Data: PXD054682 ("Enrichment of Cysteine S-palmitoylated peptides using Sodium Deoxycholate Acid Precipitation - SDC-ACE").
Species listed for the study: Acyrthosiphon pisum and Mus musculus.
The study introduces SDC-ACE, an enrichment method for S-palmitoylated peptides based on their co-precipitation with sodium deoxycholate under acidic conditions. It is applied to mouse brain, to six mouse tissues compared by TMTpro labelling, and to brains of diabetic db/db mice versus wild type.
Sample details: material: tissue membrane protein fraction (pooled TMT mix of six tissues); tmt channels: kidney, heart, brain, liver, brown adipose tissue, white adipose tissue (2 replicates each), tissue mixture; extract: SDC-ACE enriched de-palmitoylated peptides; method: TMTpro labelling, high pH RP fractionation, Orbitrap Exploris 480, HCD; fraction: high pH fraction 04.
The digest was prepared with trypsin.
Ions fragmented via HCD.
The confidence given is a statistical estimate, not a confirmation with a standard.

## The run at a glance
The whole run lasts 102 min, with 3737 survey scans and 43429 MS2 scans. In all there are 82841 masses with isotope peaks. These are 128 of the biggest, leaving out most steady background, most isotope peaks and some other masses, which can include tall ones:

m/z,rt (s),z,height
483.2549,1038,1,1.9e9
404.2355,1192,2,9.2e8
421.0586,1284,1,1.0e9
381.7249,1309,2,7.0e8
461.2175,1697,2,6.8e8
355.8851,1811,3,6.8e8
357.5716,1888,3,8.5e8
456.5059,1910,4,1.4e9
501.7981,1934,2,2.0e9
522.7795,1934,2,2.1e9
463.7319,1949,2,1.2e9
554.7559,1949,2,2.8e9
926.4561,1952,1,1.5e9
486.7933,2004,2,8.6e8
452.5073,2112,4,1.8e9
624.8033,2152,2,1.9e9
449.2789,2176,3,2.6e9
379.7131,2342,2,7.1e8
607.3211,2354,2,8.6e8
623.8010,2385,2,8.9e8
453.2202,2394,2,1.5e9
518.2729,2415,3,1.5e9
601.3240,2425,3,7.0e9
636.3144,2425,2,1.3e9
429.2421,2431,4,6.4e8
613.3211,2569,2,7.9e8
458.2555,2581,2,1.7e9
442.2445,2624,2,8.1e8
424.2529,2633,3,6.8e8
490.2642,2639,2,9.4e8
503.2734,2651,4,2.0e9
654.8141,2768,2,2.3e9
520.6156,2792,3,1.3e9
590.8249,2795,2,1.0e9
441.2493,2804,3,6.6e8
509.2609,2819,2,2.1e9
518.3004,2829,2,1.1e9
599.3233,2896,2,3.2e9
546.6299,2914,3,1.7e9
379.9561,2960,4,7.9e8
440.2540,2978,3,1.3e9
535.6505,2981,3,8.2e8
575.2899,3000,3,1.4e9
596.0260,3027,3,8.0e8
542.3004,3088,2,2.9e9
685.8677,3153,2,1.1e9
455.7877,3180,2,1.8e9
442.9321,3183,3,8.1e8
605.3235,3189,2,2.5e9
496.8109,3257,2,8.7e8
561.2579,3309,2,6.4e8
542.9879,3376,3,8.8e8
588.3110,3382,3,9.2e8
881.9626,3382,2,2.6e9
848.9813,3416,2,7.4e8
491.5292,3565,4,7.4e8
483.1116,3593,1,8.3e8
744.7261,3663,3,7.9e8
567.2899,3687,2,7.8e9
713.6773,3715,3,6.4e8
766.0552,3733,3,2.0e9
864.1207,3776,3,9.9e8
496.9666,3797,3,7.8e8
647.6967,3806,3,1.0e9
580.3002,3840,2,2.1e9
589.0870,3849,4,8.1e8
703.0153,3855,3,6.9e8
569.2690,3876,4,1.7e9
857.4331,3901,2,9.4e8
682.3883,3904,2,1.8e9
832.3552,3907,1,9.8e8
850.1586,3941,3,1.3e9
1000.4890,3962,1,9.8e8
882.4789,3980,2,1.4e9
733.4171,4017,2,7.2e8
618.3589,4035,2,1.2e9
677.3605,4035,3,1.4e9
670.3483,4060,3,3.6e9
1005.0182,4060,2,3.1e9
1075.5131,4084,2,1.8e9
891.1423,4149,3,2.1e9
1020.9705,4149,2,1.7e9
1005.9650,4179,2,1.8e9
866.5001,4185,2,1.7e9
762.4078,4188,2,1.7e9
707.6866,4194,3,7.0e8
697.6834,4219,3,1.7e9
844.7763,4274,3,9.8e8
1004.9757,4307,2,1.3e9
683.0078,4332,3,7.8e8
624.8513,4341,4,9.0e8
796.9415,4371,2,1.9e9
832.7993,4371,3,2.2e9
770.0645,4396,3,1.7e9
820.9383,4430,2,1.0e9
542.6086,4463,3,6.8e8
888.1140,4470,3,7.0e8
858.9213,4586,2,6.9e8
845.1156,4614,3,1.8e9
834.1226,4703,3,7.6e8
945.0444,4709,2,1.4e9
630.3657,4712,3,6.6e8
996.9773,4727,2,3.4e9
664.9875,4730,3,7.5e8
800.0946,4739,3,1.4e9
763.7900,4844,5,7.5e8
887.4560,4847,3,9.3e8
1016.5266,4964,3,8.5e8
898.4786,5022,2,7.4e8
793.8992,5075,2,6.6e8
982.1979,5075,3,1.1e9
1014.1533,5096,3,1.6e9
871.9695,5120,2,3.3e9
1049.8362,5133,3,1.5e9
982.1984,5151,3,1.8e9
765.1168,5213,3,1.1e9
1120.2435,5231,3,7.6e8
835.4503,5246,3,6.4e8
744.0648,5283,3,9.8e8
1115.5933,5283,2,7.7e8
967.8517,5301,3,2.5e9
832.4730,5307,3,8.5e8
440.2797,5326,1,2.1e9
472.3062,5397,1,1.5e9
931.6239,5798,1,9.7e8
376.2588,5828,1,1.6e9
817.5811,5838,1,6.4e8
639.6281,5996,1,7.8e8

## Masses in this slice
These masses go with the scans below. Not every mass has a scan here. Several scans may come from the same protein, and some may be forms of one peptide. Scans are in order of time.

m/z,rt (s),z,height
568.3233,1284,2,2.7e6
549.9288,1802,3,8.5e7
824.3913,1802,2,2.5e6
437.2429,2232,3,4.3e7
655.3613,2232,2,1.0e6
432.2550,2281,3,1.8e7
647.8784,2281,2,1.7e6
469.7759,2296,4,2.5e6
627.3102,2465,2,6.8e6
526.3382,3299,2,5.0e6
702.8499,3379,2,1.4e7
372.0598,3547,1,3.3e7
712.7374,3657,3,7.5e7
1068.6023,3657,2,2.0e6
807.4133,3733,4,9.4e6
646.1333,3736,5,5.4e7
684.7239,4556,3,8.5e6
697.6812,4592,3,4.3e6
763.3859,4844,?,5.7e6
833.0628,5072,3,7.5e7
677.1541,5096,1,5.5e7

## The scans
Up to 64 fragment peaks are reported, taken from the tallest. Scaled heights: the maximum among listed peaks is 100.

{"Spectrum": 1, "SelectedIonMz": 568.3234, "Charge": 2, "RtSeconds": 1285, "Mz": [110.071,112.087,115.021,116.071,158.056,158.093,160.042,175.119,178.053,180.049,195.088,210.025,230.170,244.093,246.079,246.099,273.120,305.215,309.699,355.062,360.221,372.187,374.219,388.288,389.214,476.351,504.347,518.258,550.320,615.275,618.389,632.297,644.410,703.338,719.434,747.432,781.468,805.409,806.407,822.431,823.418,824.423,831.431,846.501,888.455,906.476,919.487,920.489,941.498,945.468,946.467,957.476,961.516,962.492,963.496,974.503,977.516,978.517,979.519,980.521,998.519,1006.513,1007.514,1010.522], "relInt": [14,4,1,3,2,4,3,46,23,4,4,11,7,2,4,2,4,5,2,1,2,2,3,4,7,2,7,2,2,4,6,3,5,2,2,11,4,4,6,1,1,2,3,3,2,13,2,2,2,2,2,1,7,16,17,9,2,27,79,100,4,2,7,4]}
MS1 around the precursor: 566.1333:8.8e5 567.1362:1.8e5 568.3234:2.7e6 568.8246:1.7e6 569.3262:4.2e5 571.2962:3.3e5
Proposed peptides: {"K(tmtpro)ANEVDR": "75%", "(tmtpro)-KANEVDR": "15%"}
These differ only in where the modification sits.
Protein: Ribose-phosphate pyrophosphokinase 1 (Prps1, Q9D7G0) (or a close relative)
Marked peaks (first sequence): 175.119 is y1, 389.214 is y3, 518.258 is y4, 632.297 is y5, 703.338 is y6, 504.347 is b2, 618.389 is b3, 747.432 is b4, 374.219 is b4^2+, 846.501 is b5, 158.093 is y1-NH3, 273.120 is y2-NH3, 372.187 is y3-NH3, 615.275 is y5-NH3, 476.351 is a2, 719.434 is a4, 112.087 is imm. R-NH3, 305.215 is whole tag

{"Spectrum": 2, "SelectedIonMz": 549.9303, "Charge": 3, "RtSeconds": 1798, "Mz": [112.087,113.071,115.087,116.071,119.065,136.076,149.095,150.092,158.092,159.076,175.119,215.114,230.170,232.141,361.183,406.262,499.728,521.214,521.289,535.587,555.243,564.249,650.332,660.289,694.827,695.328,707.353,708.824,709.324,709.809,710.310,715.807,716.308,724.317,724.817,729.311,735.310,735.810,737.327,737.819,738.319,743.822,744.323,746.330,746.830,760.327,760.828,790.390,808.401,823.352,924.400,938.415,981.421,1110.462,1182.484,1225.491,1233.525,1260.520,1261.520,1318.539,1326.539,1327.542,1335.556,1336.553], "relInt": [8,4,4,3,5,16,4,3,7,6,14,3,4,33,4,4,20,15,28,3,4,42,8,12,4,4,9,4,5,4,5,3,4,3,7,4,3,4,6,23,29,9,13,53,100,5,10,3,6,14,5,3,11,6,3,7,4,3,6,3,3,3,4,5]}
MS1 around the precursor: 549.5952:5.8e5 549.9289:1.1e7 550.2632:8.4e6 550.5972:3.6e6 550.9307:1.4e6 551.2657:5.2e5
Proposed peptides: {"(tmtpro)-TDEGTYRC(cam)EGR": "99%"}
Protein: Neural cell adhesion molecule 1 (Ncam1, P13595)
Marked peaks: 175.119 is y1, 232.141 is y2, 361.183 is y3, 521.214 is y4, 499.728 is y8^2+, 564.249 is y9^2+, 406.262 is b1, 521.289 is b2, 650.332 is b3, 707.353 is b4, 808.401 is b5, 708.824 is b9^2+, 737.327 is b10^2+, 158.092 is y1-NH3, 215.114 is y2-NH3, 660.289 is y5-NH3, 823.352 is y6-NH3, 924.400 is y7-NH3, 981.421 is y8-NH3, 1110.462 is y9-NH3, 555.243 is y9-H2O^2+, 1225.491 is y10-NH3, 790.390 is b5-H2O, 159.076 is GT internal, 112.087 is imm. R-NH3, 136.076 is imm. Y, 709.324 is b9^2+ isotope

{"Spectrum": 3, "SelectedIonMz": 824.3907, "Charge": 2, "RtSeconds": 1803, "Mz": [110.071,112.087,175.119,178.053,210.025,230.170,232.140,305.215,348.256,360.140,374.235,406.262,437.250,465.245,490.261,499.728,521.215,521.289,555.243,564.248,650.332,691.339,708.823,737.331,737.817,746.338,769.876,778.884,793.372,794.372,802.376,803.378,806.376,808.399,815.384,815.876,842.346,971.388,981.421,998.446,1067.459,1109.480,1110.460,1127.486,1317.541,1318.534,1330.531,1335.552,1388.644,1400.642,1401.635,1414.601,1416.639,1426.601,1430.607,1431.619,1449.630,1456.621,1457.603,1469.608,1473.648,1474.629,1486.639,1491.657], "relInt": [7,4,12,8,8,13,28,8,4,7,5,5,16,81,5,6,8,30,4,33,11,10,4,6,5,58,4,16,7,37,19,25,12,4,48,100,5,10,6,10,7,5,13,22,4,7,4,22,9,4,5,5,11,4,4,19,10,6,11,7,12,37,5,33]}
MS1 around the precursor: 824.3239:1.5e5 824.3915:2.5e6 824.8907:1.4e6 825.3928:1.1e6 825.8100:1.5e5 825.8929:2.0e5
Same neutral mass as scan 2, at another charge and at about the same time. Shared peaks include that scan's b5, b9^2+, b10^2+, y1, y2, y4, y8^2+ and y9^2+.
Proposed peptides: {"(tmtpro)-TDEGTYRC(cam)EGR": "99%"}
Protein: Neural cell adhesion molecule 1 (Ncam1, P13595)
Marked peaks: 175.119 is y1, 232.140 is y2, 521.215 is y4, 998.446 is y8, 499.728 is y8^2+, 1127.486 is y9, 564.248 is y9^2+, 406.262 is b1, 521.289 is b2, 650.332 is b3, 808.399 is b5, 1416.639 is b9, 708.823 is b9^2+, 1473.648 is b10, 737.331 is b10^2+, 981.421 is y8-NH3, 1109.480 is y9-H2O, 1110.460 is y9-NH3, 555.243 is y9-H2O^2+, 1456.621 is b10-NH3, 1388.644 is a9, 815.384 is precursor-H2O^2+, 815.876 is precursor-NH3^2+, 112.087 is imm. R-NH3, 305.215 is whole tag

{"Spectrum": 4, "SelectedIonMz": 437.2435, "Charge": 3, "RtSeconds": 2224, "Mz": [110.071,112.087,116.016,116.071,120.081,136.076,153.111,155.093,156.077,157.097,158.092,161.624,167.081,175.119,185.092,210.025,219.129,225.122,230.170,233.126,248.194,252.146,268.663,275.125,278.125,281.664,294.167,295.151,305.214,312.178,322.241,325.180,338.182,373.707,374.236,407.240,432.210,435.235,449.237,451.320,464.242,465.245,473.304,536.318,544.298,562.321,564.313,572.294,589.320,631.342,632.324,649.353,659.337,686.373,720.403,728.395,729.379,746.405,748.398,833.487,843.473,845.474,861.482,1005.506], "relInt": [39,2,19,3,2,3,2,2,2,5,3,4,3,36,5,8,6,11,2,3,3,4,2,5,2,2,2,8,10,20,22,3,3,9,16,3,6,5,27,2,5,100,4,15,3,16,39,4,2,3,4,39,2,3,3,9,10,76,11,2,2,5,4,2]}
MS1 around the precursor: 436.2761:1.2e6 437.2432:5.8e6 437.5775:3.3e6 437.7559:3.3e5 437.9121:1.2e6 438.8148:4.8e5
Proposed peptides: {"(tmtpro)-C(cam)VPSLHHR": "99%"}
Protein: Mitochondrial import inner membrane translocase subunit Tim10 B (Timm10b, Q9WV96)
Marked peaks: 175.119 is y1, 312.178 is y2, 449.237 is y3, 225.122 is y3^2+, 562.321 is y4, 281.664 is y4^2+, 649.353 is y5, 325.180 is y5^2+, 746.405 is y6, 373.707 is y6^2+, 845.474 is y7, 465.245 is b1, 564.313 is b2, 748.398 is b4, 861.482 is b5, 158.092 is y1-NH3, 294.167 is y2-H2O, 295.151 is y2-NH3, 432.210 is y3-NH3, 631.342 is y5-H2O, 632.324 is y5-NH3, 728.395 is y6-H2O, 729.379 is y6-NH3, 843.473 is b5-H2O, 536.318 is a2, 720.403 is a4, 833.487 is a5, 157.097 is PS-CO internal, 167.081 is PS-H2O internal, 185.092 is PS internal, 275.125 is HH internal, 338.182 is SLH internal, 435.235 is PSLH internal, 572.294 is PSLHH internal, 110.071 is imm. H, 112.087 is imm. R-NH3, 305.214 is whole tag

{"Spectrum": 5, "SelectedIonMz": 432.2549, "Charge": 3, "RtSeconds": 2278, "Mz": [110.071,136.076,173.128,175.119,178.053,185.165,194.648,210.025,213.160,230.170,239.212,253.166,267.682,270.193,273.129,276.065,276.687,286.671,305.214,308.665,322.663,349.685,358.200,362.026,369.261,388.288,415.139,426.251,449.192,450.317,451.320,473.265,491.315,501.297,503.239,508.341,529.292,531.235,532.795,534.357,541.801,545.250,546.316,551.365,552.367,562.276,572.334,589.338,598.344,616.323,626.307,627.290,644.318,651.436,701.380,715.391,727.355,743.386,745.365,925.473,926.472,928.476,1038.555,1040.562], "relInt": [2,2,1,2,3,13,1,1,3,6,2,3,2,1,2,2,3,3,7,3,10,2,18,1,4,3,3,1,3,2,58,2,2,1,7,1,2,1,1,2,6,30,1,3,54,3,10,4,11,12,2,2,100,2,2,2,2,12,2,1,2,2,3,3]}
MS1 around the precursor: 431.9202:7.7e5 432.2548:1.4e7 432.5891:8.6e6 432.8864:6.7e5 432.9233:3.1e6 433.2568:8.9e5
Proposed peptides: {"VLRC(cam)DVTK(tmtpro)": "99%"}
Protein: Indolethylamine N-methyltransferase (Inmt, P40936)
Marked peaks: 451.320 is y1, 552.367 is y2, 276.687 is y2^2+, 651.436 is y3, 541.801 is y6^2+, 598.344 is y7^2+, 213.160 is b2, 369.261 is b3, 529.292 is b4, 644.318 is b5, 322.663 is b5^2+, 743.386 is b6, 534.357 is y2-H2O, 267.682 is y2-H2O^2+, 532.795 is y6-H2O^2+, 589.338 is y7-H2O^2+, 626.307 is b5-H2O, 627.290 is b5-NH3, 185.165 is a2, 501.297 is a4, 616.323 is a5, 715.391 is a6, 426.251 is precursor-H2O^3+, 270.193 is LR internal, 276.065 is C(cam)D internal, 531.235 is RC(cam)DV internal, 545.250 is LRC(cam)D internal, 305.214 is whole tag

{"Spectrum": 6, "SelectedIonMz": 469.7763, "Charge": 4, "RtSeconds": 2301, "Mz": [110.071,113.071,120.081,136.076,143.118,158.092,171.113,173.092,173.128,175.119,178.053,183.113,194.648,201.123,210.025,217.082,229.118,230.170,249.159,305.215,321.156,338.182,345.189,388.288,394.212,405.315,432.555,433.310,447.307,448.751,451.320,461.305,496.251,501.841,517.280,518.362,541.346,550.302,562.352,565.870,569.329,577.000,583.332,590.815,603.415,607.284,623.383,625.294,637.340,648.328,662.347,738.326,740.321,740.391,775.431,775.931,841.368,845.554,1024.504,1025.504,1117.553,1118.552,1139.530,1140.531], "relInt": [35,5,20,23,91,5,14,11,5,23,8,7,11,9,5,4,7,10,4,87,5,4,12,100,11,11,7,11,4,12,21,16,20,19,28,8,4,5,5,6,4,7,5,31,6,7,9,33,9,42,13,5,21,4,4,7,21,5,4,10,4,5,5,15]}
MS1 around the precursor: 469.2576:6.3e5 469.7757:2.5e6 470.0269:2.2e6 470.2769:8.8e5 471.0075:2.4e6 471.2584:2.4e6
Proposed peptides: {"GIK(tmtpro)K(tmtpro)TDEGTYR": "99%"}
Protein: Neural cell adhesion molecule 1 (Ncam1, P13595)
Marked peaks: 175.119 is y1, 338.182 is y2, 496.251 is y4, 625.294 is y5, 740.321 is y6, 841.368 is y7, 637.340 is y8^2+, 569.329 is y9^3+, 171.113 is b2, 603.415 is b3, 518.362 is b4^2+, 158.092 is y1-NH3, 321.156 is y2-NH3, 607.284 is y5-H2O, 143.118 is a2, 136.076 is imm. Y, 305.215 is whole tag

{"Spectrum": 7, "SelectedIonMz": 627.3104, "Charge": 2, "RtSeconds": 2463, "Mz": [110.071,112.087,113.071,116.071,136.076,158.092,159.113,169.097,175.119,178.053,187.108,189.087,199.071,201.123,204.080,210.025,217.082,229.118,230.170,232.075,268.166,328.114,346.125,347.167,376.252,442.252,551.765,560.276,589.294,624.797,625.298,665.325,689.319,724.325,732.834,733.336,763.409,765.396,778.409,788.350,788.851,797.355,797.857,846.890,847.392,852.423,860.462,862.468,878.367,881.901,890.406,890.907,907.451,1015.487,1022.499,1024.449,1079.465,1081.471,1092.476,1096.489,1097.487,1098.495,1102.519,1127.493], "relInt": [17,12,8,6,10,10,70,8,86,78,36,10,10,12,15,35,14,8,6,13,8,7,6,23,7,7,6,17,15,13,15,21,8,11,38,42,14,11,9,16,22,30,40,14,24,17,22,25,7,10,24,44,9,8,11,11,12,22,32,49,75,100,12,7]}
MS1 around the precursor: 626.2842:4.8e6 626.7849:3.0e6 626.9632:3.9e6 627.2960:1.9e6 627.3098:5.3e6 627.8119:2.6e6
Proposed peptides: {"(tmtpro)-AC(cam)ELEGDR": "40%"}
Protein: Indolethylamine N-methyltransferase (Inmt, P40936), if the peptide is right
Marked peaks: 175.119 is y1, 347.167 is y3, 589.294 is y5, 878.367 is y7, 376.252 is b1, 665.325 is b3, 778.409 is b4, 907.451 is b5, 158.092 is y1-NH3, 112.087 is imm. R-NH3

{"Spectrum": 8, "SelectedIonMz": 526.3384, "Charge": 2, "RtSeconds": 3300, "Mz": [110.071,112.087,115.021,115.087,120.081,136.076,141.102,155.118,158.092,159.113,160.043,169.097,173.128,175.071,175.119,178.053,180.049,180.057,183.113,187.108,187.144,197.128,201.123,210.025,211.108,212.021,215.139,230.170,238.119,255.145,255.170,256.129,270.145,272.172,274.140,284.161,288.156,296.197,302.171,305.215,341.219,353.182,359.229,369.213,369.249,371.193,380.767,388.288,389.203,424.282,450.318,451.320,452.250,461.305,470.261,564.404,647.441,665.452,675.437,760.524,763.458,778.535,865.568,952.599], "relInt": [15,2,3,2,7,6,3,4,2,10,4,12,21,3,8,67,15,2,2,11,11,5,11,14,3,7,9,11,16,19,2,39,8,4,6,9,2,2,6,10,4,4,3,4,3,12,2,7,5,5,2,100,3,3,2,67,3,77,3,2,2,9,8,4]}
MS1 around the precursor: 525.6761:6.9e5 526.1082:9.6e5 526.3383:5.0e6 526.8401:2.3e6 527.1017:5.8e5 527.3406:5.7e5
Proposed peptides: {"VSSLTLK(tmtpro)": "99%"}
Protein: Neural cell adhesion molecule 1 (Ncam1, P13595)
Marked peaks: 451.320 is y1, 564.404 is y2, 665.452 is y3, 778.535 is y4, 865.568 is y5, 952.599 is y6, 187.108 is b2, 274.140 is b3, 647.441 is y3-H2O, 760.524 is y4-H2O, 380.767 is y4-H2O^2+, 424.282 is y5-H2O^2+, 169.097 is b2-H2O, 256.129 is b3-H2O, 369.213 is b4-H2O, 470.261 is b5-H2O, 159.113 is a2, 173.128 is SL-CO internal, 175.071 is SS internal, 183.113 is SL-H2O internal, 187.144 is LT-CO internal, 197.128 is LT-H2O internal, 201.123 is SL internal, 215.139 is LT internal, 270.145 is SSL-H2O internal, 284.161 is SLT-H2O internal, 288.156 is SSL internal, 302.171 is SLT internal, 389.203 is SSLT internal, 305.215 is whole tag

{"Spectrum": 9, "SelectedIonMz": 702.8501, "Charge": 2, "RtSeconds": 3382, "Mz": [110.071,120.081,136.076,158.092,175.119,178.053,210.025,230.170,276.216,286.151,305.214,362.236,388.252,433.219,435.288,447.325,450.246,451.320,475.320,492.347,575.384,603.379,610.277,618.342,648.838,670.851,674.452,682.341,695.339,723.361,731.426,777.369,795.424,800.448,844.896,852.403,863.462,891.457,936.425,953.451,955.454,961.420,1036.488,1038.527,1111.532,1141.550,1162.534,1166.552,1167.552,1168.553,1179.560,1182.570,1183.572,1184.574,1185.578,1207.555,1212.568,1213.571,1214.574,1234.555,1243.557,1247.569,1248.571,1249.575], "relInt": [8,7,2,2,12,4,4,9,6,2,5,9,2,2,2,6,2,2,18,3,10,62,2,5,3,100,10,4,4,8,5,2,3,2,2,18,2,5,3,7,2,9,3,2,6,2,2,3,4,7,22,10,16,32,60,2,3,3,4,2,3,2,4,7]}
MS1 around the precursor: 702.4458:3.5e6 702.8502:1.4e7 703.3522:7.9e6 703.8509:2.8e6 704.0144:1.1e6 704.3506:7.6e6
Proposed peptides: {"(tmtpro)-M(ox)TELC(cam)FQR": "90%"}
Protein: Mitochondrial import inner membrane translocase subunit Tim10 B (Timm10b, Q9WV96)
Marked peaks: 175.119 is y1, 450.246 is y3, 610.277 is y4, 723.361 is y5, 852.403 is y6, 953.451 is y7, 682.341 is b3, 795.424 is b4, 955.454 is b5, 158.092 is y1-NH3, 286.151 is y2-NH3, 433.219 is y3-NH3, 936.425 is y7-NH3, 618.342 is b3-CH4SO, 731.426 is b4-CH4SO, 891.457 is b5-CH4SO, 1038.527 is b6-CH4SO, 1212.568 is b7-H2O, 670.851 is precursor-CH4SO^2+, 120.081 is imm. F, 305.214 is whole tag, 1213.571 is b7-H2O isotope, 1214.574 is b7-H2O 2nd isotope

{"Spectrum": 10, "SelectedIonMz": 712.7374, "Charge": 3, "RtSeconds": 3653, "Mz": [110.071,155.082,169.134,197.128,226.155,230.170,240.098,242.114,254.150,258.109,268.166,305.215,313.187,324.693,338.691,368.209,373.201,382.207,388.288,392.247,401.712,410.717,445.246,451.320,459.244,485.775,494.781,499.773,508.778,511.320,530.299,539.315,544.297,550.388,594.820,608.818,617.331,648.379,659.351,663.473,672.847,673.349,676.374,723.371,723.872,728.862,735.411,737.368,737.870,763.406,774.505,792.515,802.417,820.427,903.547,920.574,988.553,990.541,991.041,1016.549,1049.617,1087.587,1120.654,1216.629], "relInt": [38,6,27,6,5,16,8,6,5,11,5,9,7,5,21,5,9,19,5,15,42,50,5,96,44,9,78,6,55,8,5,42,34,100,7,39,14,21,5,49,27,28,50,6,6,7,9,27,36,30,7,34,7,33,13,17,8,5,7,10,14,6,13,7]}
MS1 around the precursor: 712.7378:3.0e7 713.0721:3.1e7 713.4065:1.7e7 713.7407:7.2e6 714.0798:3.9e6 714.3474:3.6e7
Proposed peptides: {"(tmtpro)-SFHSGPVAEQEIVK(tmtpro)": "99%"}
Protein: Indolethylamine N-methyltransferase (Inmt, P40936)
Marked peaks: 451.320 is y1, 550.388 is y2, 663.473 is y3, 792.515 is y4, 920.574 is y5, 1049.617 is y6, 1120.654 is y7, 392.247 is b1, 539.315 is b2, 676.374 is b3, 338.691 is b3^2+, 763.406 is b4, 382.207 is b4^2+, 820.427 is b5, 410.717 is b5^2+, 459.244 is b6^2+, 1016.549 is b7, 508.778 is b7^2+, 1087.587 is b8, 544.297 is b8^2+, 1216.629 is b9, 608.818 is b9^2+, 672.847 is b10^2+, 737.368 is b11^2+, 774.505 is y4-H2O, 903.547 is y5-NH3, 373.201 is b4-H2O^2+, 802.417 is b5-H2O, 401.712 is b5-H2O^2+, 499.773 is b7-H2O^2+, 728.862 is b11-NH3^2+, 511.320 is a2, 648.379 is a3, 735.411 is a4, 988.553 is a7, 155.082 is GP internal, 169.134 is PV-CO internal, 197.128 is PV internal, 240.098 is EQ-H2O internal, 242.114 is SGP internal, 254.150 is GPV internal, 258.109 is EQ internal, 268.166 is PVA internal, 110.071 is imm. H, 305.215 is whole tag, 673.349 is b10^2+ isotope, 737.870 is b11^2+ isotope

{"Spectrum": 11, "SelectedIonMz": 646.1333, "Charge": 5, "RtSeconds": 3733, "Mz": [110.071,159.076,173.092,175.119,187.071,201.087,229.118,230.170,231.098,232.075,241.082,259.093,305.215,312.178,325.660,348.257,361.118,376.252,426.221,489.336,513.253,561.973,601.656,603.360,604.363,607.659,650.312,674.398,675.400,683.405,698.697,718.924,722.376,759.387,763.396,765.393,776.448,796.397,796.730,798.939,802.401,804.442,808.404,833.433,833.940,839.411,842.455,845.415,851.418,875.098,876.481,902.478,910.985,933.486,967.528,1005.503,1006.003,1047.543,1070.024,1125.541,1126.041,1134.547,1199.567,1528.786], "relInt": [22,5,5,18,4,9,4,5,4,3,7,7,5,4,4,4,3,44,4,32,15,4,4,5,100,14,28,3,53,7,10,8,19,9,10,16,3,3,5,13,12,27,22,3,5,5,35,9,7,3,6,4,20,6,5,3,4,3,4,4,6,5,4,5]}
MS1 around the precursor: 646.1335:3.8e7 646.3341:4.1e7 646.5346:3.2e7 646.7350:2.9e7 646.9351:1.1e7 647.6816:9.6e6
Proposed peptides: {"(tmtpro)-ALDAEEEAC(cam)LHSC(cam)AGK(tmtpro)LIHSNHR": "99%"}
Protein: Mitochondrial import inner membrane translocase subunit Tim10 B (Timm10b, Q9WV96)
Marked peaks: 175.119 is y1, 312.178 is y2, 426.221 is y3, 513.253 is y4, 650.312 is y5, 325.660 is y5^2+, 763.396 is y6, 876.481 is y7, 683.405 is y9^2+, 718.924 is y10^2+, 798.939 is y11^2+, 842.455 is y12^2+, 561.973 is y12^3+, 910.985 is y13^2+, 607.659 is y13^3+, 967.528 is y14^2+, 1047.543 is y15^2+, 698.697 is y15^3+, 722.376 is y16^3+, 765.393 is y17^3+, 808.404 is y18^3+, 851.418 is y19^3+, 875.098 is y20^3+, 376.252 is b1, 489.336 is b2, 604.363 is b3, 675.400 is b4, 804.442 is b5, 933.486 is b6, 674.398 is y9-H2O^2+, 833.940 is y12-NH3^2+, 902.478 is y13-NH3^2+, 348.257 is a1, 776.448 is a5, 159.076 is DA-CO internal, 173.092 is AE-CO internal, 187.071 is DA internal, 201.087 is AE internal, 229.118 is LD internal, 231.098 is EE-CO internal, 232.075 is AC(cam) internal, 241.082 is EE-H2O internal, 259.093 is EE internal, 361.118 is EAC(cam) internal, 110.071 is imm. H, 305.215 is whole tag

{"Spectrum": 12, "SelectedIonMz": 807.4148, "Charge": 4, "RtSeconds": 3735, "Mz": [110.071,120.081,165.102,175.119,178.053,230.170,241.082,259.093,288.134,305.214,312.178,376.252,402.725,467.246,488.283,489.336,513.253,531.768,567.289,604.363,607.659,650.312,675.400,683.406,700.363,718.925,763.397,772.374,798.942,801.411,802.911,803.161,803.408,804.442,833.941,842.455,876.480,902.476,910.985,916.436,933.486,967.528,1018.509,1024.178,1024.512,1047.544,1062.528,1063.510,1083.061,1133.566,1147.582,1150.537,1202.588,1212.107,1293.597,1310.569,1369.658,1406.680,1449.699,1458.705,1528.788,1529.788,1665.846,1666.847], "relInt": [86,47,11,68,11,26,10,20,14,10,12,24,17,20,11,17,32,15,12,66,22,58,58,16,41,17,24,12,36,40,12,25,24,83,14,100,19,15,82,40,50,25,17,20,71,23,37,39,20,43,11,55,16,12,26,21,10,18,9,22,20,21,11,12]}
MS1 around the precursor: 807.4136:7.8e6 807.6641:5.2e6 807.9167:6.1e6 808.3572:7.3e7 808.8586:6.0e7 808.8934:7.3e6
Same neutral mass as scan 11, in a different charge state and at about the same time. Shared peaks include that scan's y9^2+, y10^2+, y11^2+, y12^2+, y13^2+, y13^3+, y14^2+ and y15^2+.
Proposed peptides: {"(tmtpro)-ALDAEEEAC(cam)LHSC(cam)AGK(tmtpro)LIHSNHR": "99%"}
Protein: Mitochondrial import inner membrane translocase subunit Tim10 B (Timm10b, Q9WV96)
Marked peaks: 175.119 is y1, 312.178 is y2, 513.253 is y4, 650.312 is y5, 763.397 is y6, 876.480 is y7, 683.406 is y9^2+, 718.925 is y10^2+, 798.942 is y11^2+, 842.455 is y12^2+, 910.985 is y13^2+, 607.659 is y13^3+, 967.528 is y14^2+, 1047.544 is y15^2+, 1083.061 is y16^2+, 1147.582 is y17^2+, 1212.107 is y18^2+, 1369.658 is y21^2+, 376.252 is b1, 489.336 is b2, 604.363 is b3, 675.400 is b4, 804.442 is b5, 933.486 is b6, 1062.528 is b7, 1133.566 is b8, 1293.597 is b9, 1406.680 is b10, 772.374 is b11^2+, 833.941 is y12-NH3^2+, 902.476 is y13-NH3^2+, 802.911 is precursor-H2O^4+, 803.161 is precursor-NH3^4+, 241.082 is EE-H2O internal, 259.093 is EE internal, 110.071 is imm. H, 305.214 is whole tag, 803.408 is precursor-NH3^4+ isotope

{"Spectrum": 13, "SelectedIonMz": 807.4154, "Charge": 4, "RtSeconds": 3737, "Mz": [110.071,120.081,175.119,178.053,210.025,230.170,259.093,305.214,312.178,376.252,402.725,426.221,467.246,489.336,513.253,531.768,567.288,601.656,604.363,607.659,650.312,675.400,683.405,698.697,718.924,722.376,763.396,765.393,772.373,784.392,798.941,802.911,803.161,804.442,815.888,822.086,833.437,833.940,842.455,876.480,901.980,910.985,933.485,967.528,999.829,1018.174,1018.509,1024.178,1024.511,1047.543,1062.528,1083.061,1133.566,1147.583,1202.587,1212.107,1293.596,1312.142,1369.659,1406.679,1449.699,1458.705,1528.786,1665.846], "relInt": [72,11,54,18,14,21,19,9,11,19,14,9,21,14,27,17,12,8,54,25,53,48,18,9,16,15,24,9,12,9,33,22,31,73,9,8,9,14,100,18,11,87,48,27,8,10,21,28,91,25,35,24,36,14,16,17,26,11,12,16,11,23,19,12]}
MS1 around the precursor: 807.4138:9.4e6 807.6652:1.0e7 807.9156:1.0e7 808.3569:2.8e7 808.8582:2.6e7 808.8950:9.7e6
The same neutral mass as scan 11, in a different charge state and at about the same time. Recurring here: that scan's y12^2+, y13^2+, y13^3+, y14^2+, y15^2+, y15^3+, y16^3+ and y17^3+.
Proposed peptides: {"(tmtpro)-ALDAEEEAC(cam)LHSC(cam)AGK(tmtpro)LIHSNHR": "99%"}
Protein: Mitochondrial import inner membrane translocase subunit Tim10 B (Timm10b, Q9WV96)
Marked peaks: 175.119 is y1, 312.178 is y2, 426.221 is y3, 513.253 is y4, 650.312 is y5, 763.396 is y6, 876.480 is y7, 683.405 is y9^2+, 718.924 is y10^2+, 798.941 is y11^2+, 842.455 is y12^2+, 910.985 is y13^2+, 607.659 is y13^3+, 967.528 is y14^2+, 1047.543 is y15^2+, 698.697 is y15^3+, 1083.061 is y16^2+, 722.376 is y16^3+, 1147.583 is y17^2+, 765.393 is y17^3+, 1212.107 is y18^2+, 1312.142 is y20^2+, 1369.659 is y21^2+, 376.252 is b1, 489.336 is b2, 604.363 is b3, 675.400 is b4, 804.442 is b5, 933.485 is b6, 1062.528 is b7, 1133.566 is b8, 1293.596 is b9, 1406.679 is b10, 772.373 is b11^2+, 815.888 is b12^2+, 784.392 is b16^3+, 822.086 is b17^3+, 1018.174 is b22^3+, 833.940 is y12-NH3^2+, 901.980 is y13-H2O^2+, 802.911 is precursor-H2O^4+, 803.161 is precursor-NH3^4+, 259.093 is EE internal, 110.071 is imm. H, 305.214 is whole tag, 1018.509 is b22^3+ isotope

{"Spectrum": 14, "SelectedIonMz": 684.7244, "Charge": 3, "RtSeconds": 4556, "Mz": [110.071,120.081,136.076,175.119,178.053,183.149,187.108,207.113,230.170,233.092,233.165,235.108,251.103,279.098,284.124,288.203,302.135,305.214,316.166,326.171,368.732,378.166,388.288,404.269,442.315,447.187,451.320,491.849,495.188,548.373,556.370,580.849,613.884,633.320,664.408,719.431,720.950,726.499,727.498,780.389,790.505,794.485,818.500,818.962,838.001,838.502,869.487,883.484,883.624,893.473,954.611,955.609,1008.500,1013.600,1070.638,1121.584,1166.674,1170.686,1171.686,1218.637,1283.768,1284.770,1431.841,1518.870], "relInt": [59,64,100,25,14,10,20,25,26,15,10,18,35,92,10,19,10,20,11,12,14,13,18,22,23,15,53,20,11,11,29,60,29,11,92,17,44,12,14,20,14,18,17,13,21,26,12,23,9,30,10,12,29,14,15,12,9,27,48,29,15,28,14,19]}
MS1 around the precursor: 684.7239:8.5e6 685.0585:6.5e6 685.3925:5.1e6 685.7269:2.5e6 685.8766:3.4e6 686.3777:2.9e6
Proposed peptides: {"YDVSFITDEVK(tmtpro)K(tmtpro)": "99%"}
Protein: Microsomal triglyceride transfer protein large subunit (Mttp, O08601)
Marked peaks: 451.320 is y1, 883.624 is y2, 442.315 is y2^2+, 491.849 is y3^2+, 556.370 is y4^2+, 613.884 is y5^2+, 664.408 is y6^2+, 720.950 is y7^2+, 794.485 is y8^2+, 838.001 is y9^2+, 279.098 is b2, 378.166 is b3, 447.187 is b4-H2O, 251.103 is a2, 187.108 is VS internal, 207.113 is SF-CO internal, 235.108 is SF internal, 284.124 is DVS-H2O internal, 302.135 is DVS internal, 120.081 is imm. F, 136.076 is imm. Y, 305.214 is whole tag, 838.502 is y9^2+ isotope

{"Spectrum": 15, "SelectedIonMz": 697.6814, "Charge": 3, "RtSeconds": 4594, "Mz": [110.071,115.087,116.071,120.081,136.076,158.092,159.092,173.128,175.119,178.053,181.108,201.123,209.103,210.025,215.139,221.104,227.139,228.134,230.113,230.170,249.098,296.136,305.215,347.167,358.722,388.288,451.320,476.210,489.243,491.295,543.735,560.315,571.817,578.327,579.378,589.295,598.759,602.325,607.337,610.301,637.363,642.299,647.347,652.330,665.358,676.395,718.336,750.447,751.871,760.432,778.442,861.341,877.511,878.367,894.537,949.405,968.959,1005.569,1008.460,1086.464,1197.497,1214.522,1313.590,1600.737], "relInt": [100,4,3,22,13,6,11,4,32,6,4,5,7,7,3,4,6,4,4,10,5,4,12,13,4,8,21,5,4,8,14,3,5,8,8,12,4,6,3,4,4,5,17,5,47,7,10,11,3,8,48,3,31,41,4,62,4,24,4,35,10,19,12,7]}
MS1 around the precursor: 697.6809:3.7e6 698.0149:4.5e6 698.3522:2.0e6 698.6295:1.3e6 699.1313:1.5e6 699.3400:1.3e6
Proposed peptides: {"(tmtpro)-WSSIVQHAC(cam)ELEGDR": "99%"}
Protein: Indolethylamine N-methyltransferase (Inmt, P40936)
Marked peaks: 175.119 is y1, 347.167 is y3, 476.210 is y4, 589.295 is y5, 718.336 is y6, 878.367 is y7, 949.405 is y8, 1086.464 is y9, 543.735 is y9^2+, 1214.522 is y10, 1313.590 is y11, 1600.737 is y14, 491.295 is b1, 578.327 is b2, 665.358 is b3, 778.442 is b4, 877.511 is b5, 1005.569 is b6, 571.817 is b7^2+, 607.337 is b8^2+, 751.871 is b10^2+, 158.092 is y1-NH3, 861.341 is y7-NH3, 1197.497 is y10-NH3, 598.759 is y10-H2O^2+, 560.315 is b2-H2O, 647.347 is b3-H2O, 760.432 is b4-H2O, 637.363 is a3, 750.447 is a4, 173.128 is SI-CO internal, 181.108 is HA-CO internal, 201.123 is SI internal, 209.103 is HA internal, 228.134 is VQ internal, 110.071 is imm. H, 159.092 is imm. W, 305.215 is whole tag

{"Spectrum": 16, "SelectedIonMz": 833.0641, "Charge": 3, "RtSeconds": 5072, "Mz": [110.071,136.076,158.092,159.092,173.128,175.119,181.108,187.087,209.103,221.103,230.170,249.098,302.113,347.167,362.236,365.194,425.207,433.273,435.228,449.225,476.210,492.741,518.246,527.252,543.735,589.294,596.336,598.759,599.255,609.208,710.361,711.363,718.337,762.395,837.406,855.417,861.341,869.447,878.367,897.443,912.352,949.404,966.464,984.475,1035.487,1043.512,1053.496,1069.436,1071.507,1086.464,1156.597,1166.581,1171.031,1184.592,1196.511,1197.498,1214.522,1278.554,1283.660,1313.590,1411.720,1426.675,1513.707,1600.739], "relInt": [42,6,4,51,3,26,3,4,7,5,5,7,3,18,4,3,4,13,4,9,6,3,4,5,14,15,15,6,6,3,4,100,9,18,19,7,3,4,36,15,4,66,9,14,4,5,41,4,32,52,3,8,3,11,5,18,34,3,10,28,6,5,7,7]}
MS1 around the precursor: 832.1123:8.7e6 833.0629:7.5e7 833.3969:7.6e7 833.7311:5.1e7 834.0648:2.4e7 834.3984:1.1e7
Against scan 15, this peptide measures about 406.15 Da heavier. The peaks in common include scan 15's y6, y7, y8, y9, y9^2+, y10, y11 and y14. Moved by the same mass: scan 15's b1 to 897.443 (b5 here), b2 to 984.475 (b6 here), b3 to 1071.507 (b7 here), b4 to 1184.592 (b8 here), b5 to 1283.660 (b9 here).
Proposed peptides: {"(tmtpro)-GAYDWSSIVQHAC(cam)ELEGDR": "99%"}
Protein: Indolethylamine N-methyltransferase (Inmt, P40936)
Marked peaks: 175.119 is y1, 347.167 is y3, 476.210 is y4, 589.294 is y5, 718.337 is y6, 878.367 is y7, 949.404 is y8, 1086.464 is y9, 543.735 is y9^2+, 1214.522 is y10, 1313.590 is y11, 1426.675 is y12, 1513.707 is y13, 1600.739 is y14, 362.236 is b1, 433.273 is b2, 596.336 is b3, 711.363 is b4, 897.443 is b5, 984.475 is b6, 1071.507 is b7, 1184.592 is b8, 1283.660 is b9, 1411.720 is b10, 158.092 is y1-NH3, 861.341 is y7-NH3, 1069.436 is y9-NH3, 1196.511 is y10-H2O, 1197.498 is y10-NH3, 598.759 is y10-H2O^2+, 599.255 is y10-NH3^2+, 966.464 is b6-H2O, 1053.496 is b7-H2O, 1166.581 is b8-H2O, 869.447 is a5, 1043.512 is a7, 1156.597 is a8, 181.108 is HA-CO internal, 209.103 is HA internal, 302.113 is DW internal, 365.194 is VQH internal, 110.071 is imm. H, 136.076 is imm. Y, 159.092 is imm. W

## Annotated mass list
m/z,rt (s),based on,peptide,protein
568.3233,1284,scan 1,K(tmtpro)ANEVDR (site uncertain),Prps1 (or a close relative)
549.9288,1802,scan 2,(tmtpro)-TDEGTYRC(cam)EGR,Ncam1
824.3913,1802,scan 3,(tmtpro)-TDEGTYRC(cam)EGR,Ncam1
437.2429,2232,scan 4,(tmtpro)-C(cam)VPSLHHR,Timm10b
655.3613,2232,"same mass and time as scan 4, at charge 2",(tmtpro)-C(cam)VPSLHHR,Timm10b
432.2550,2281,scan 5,VLRC(cam)DVTK(tmtpro),Inmt
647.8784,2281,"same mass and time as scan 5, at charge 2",VLRC(cam)DVTK(tmtpro),Inmt
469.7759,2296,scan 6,GIK(tmtpro)K(tmtpro)TDEGTYR,Ncam1
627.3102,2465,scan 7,(tmtpro)-AC(cam)ELEGDR (only a guess),"Inmt, if the peptide is right"
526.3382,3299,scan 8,VSSLTLK(tmtpro),Ncam1
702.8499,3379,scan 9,(tmtpro)-M(ox)TELC(cam)FQR,Timm10b
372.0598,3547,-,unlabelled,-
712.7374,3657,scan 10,(tmtpro)-SFHSGPVAEQEIVK(tmtpro),Inmt
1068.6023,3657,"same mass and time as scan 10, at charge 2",(tmtpro)-SFHSGPVAEQEIVK(tmtpro),Inmt
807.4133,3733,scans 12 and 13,(tmtpro)-ALDAEEEAC(cam)LHSC(cam)AGK(tmtpro)LIHSNHR,Timm10b
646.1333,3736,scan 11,(tmtpro)-ALDAEEEAC(cam)LHSC(cam)AGK(tmtpro)LIHSNHR,Timm10b
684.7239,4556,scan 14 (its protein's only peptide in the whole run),YDVSFITDEVK(tmtpro)K(tmtpro),Mttp (rests on one peptide)
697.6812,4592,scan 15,(tmtpro)-WSSIVQHAC(cam)ELEGDR,Inmt
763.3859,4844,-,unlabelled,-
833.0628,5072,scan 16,(tmtpro)-GAYDWSSIVQHAC(cam)ELEGDR,Inmt
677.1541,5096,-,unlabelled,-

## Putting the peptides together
- Scans 2, 3, 6 and 8: 3 peptides of Neural cell adhesion molecule 1 (Ncam1, P13595). These scans cover residues 178-192 and 368-374 of its 1115 residues.
- Scans 4, 9, 11, 12 and 13: 3 peptides of Mitochondrial import inner membrane translocase subunit Tim10 B (Timm10b, Q9WV96). These scans cover residues 21-59 of its 100 residues.
- Scans 5, 10, 15 and 16: 4 peptides of Indolethylamine N-methyltransferase (Inmt, P40936). These scans cover residues 27-40, 104-122 and 139-146 of its 264 residues. Scan 7 may belong here too.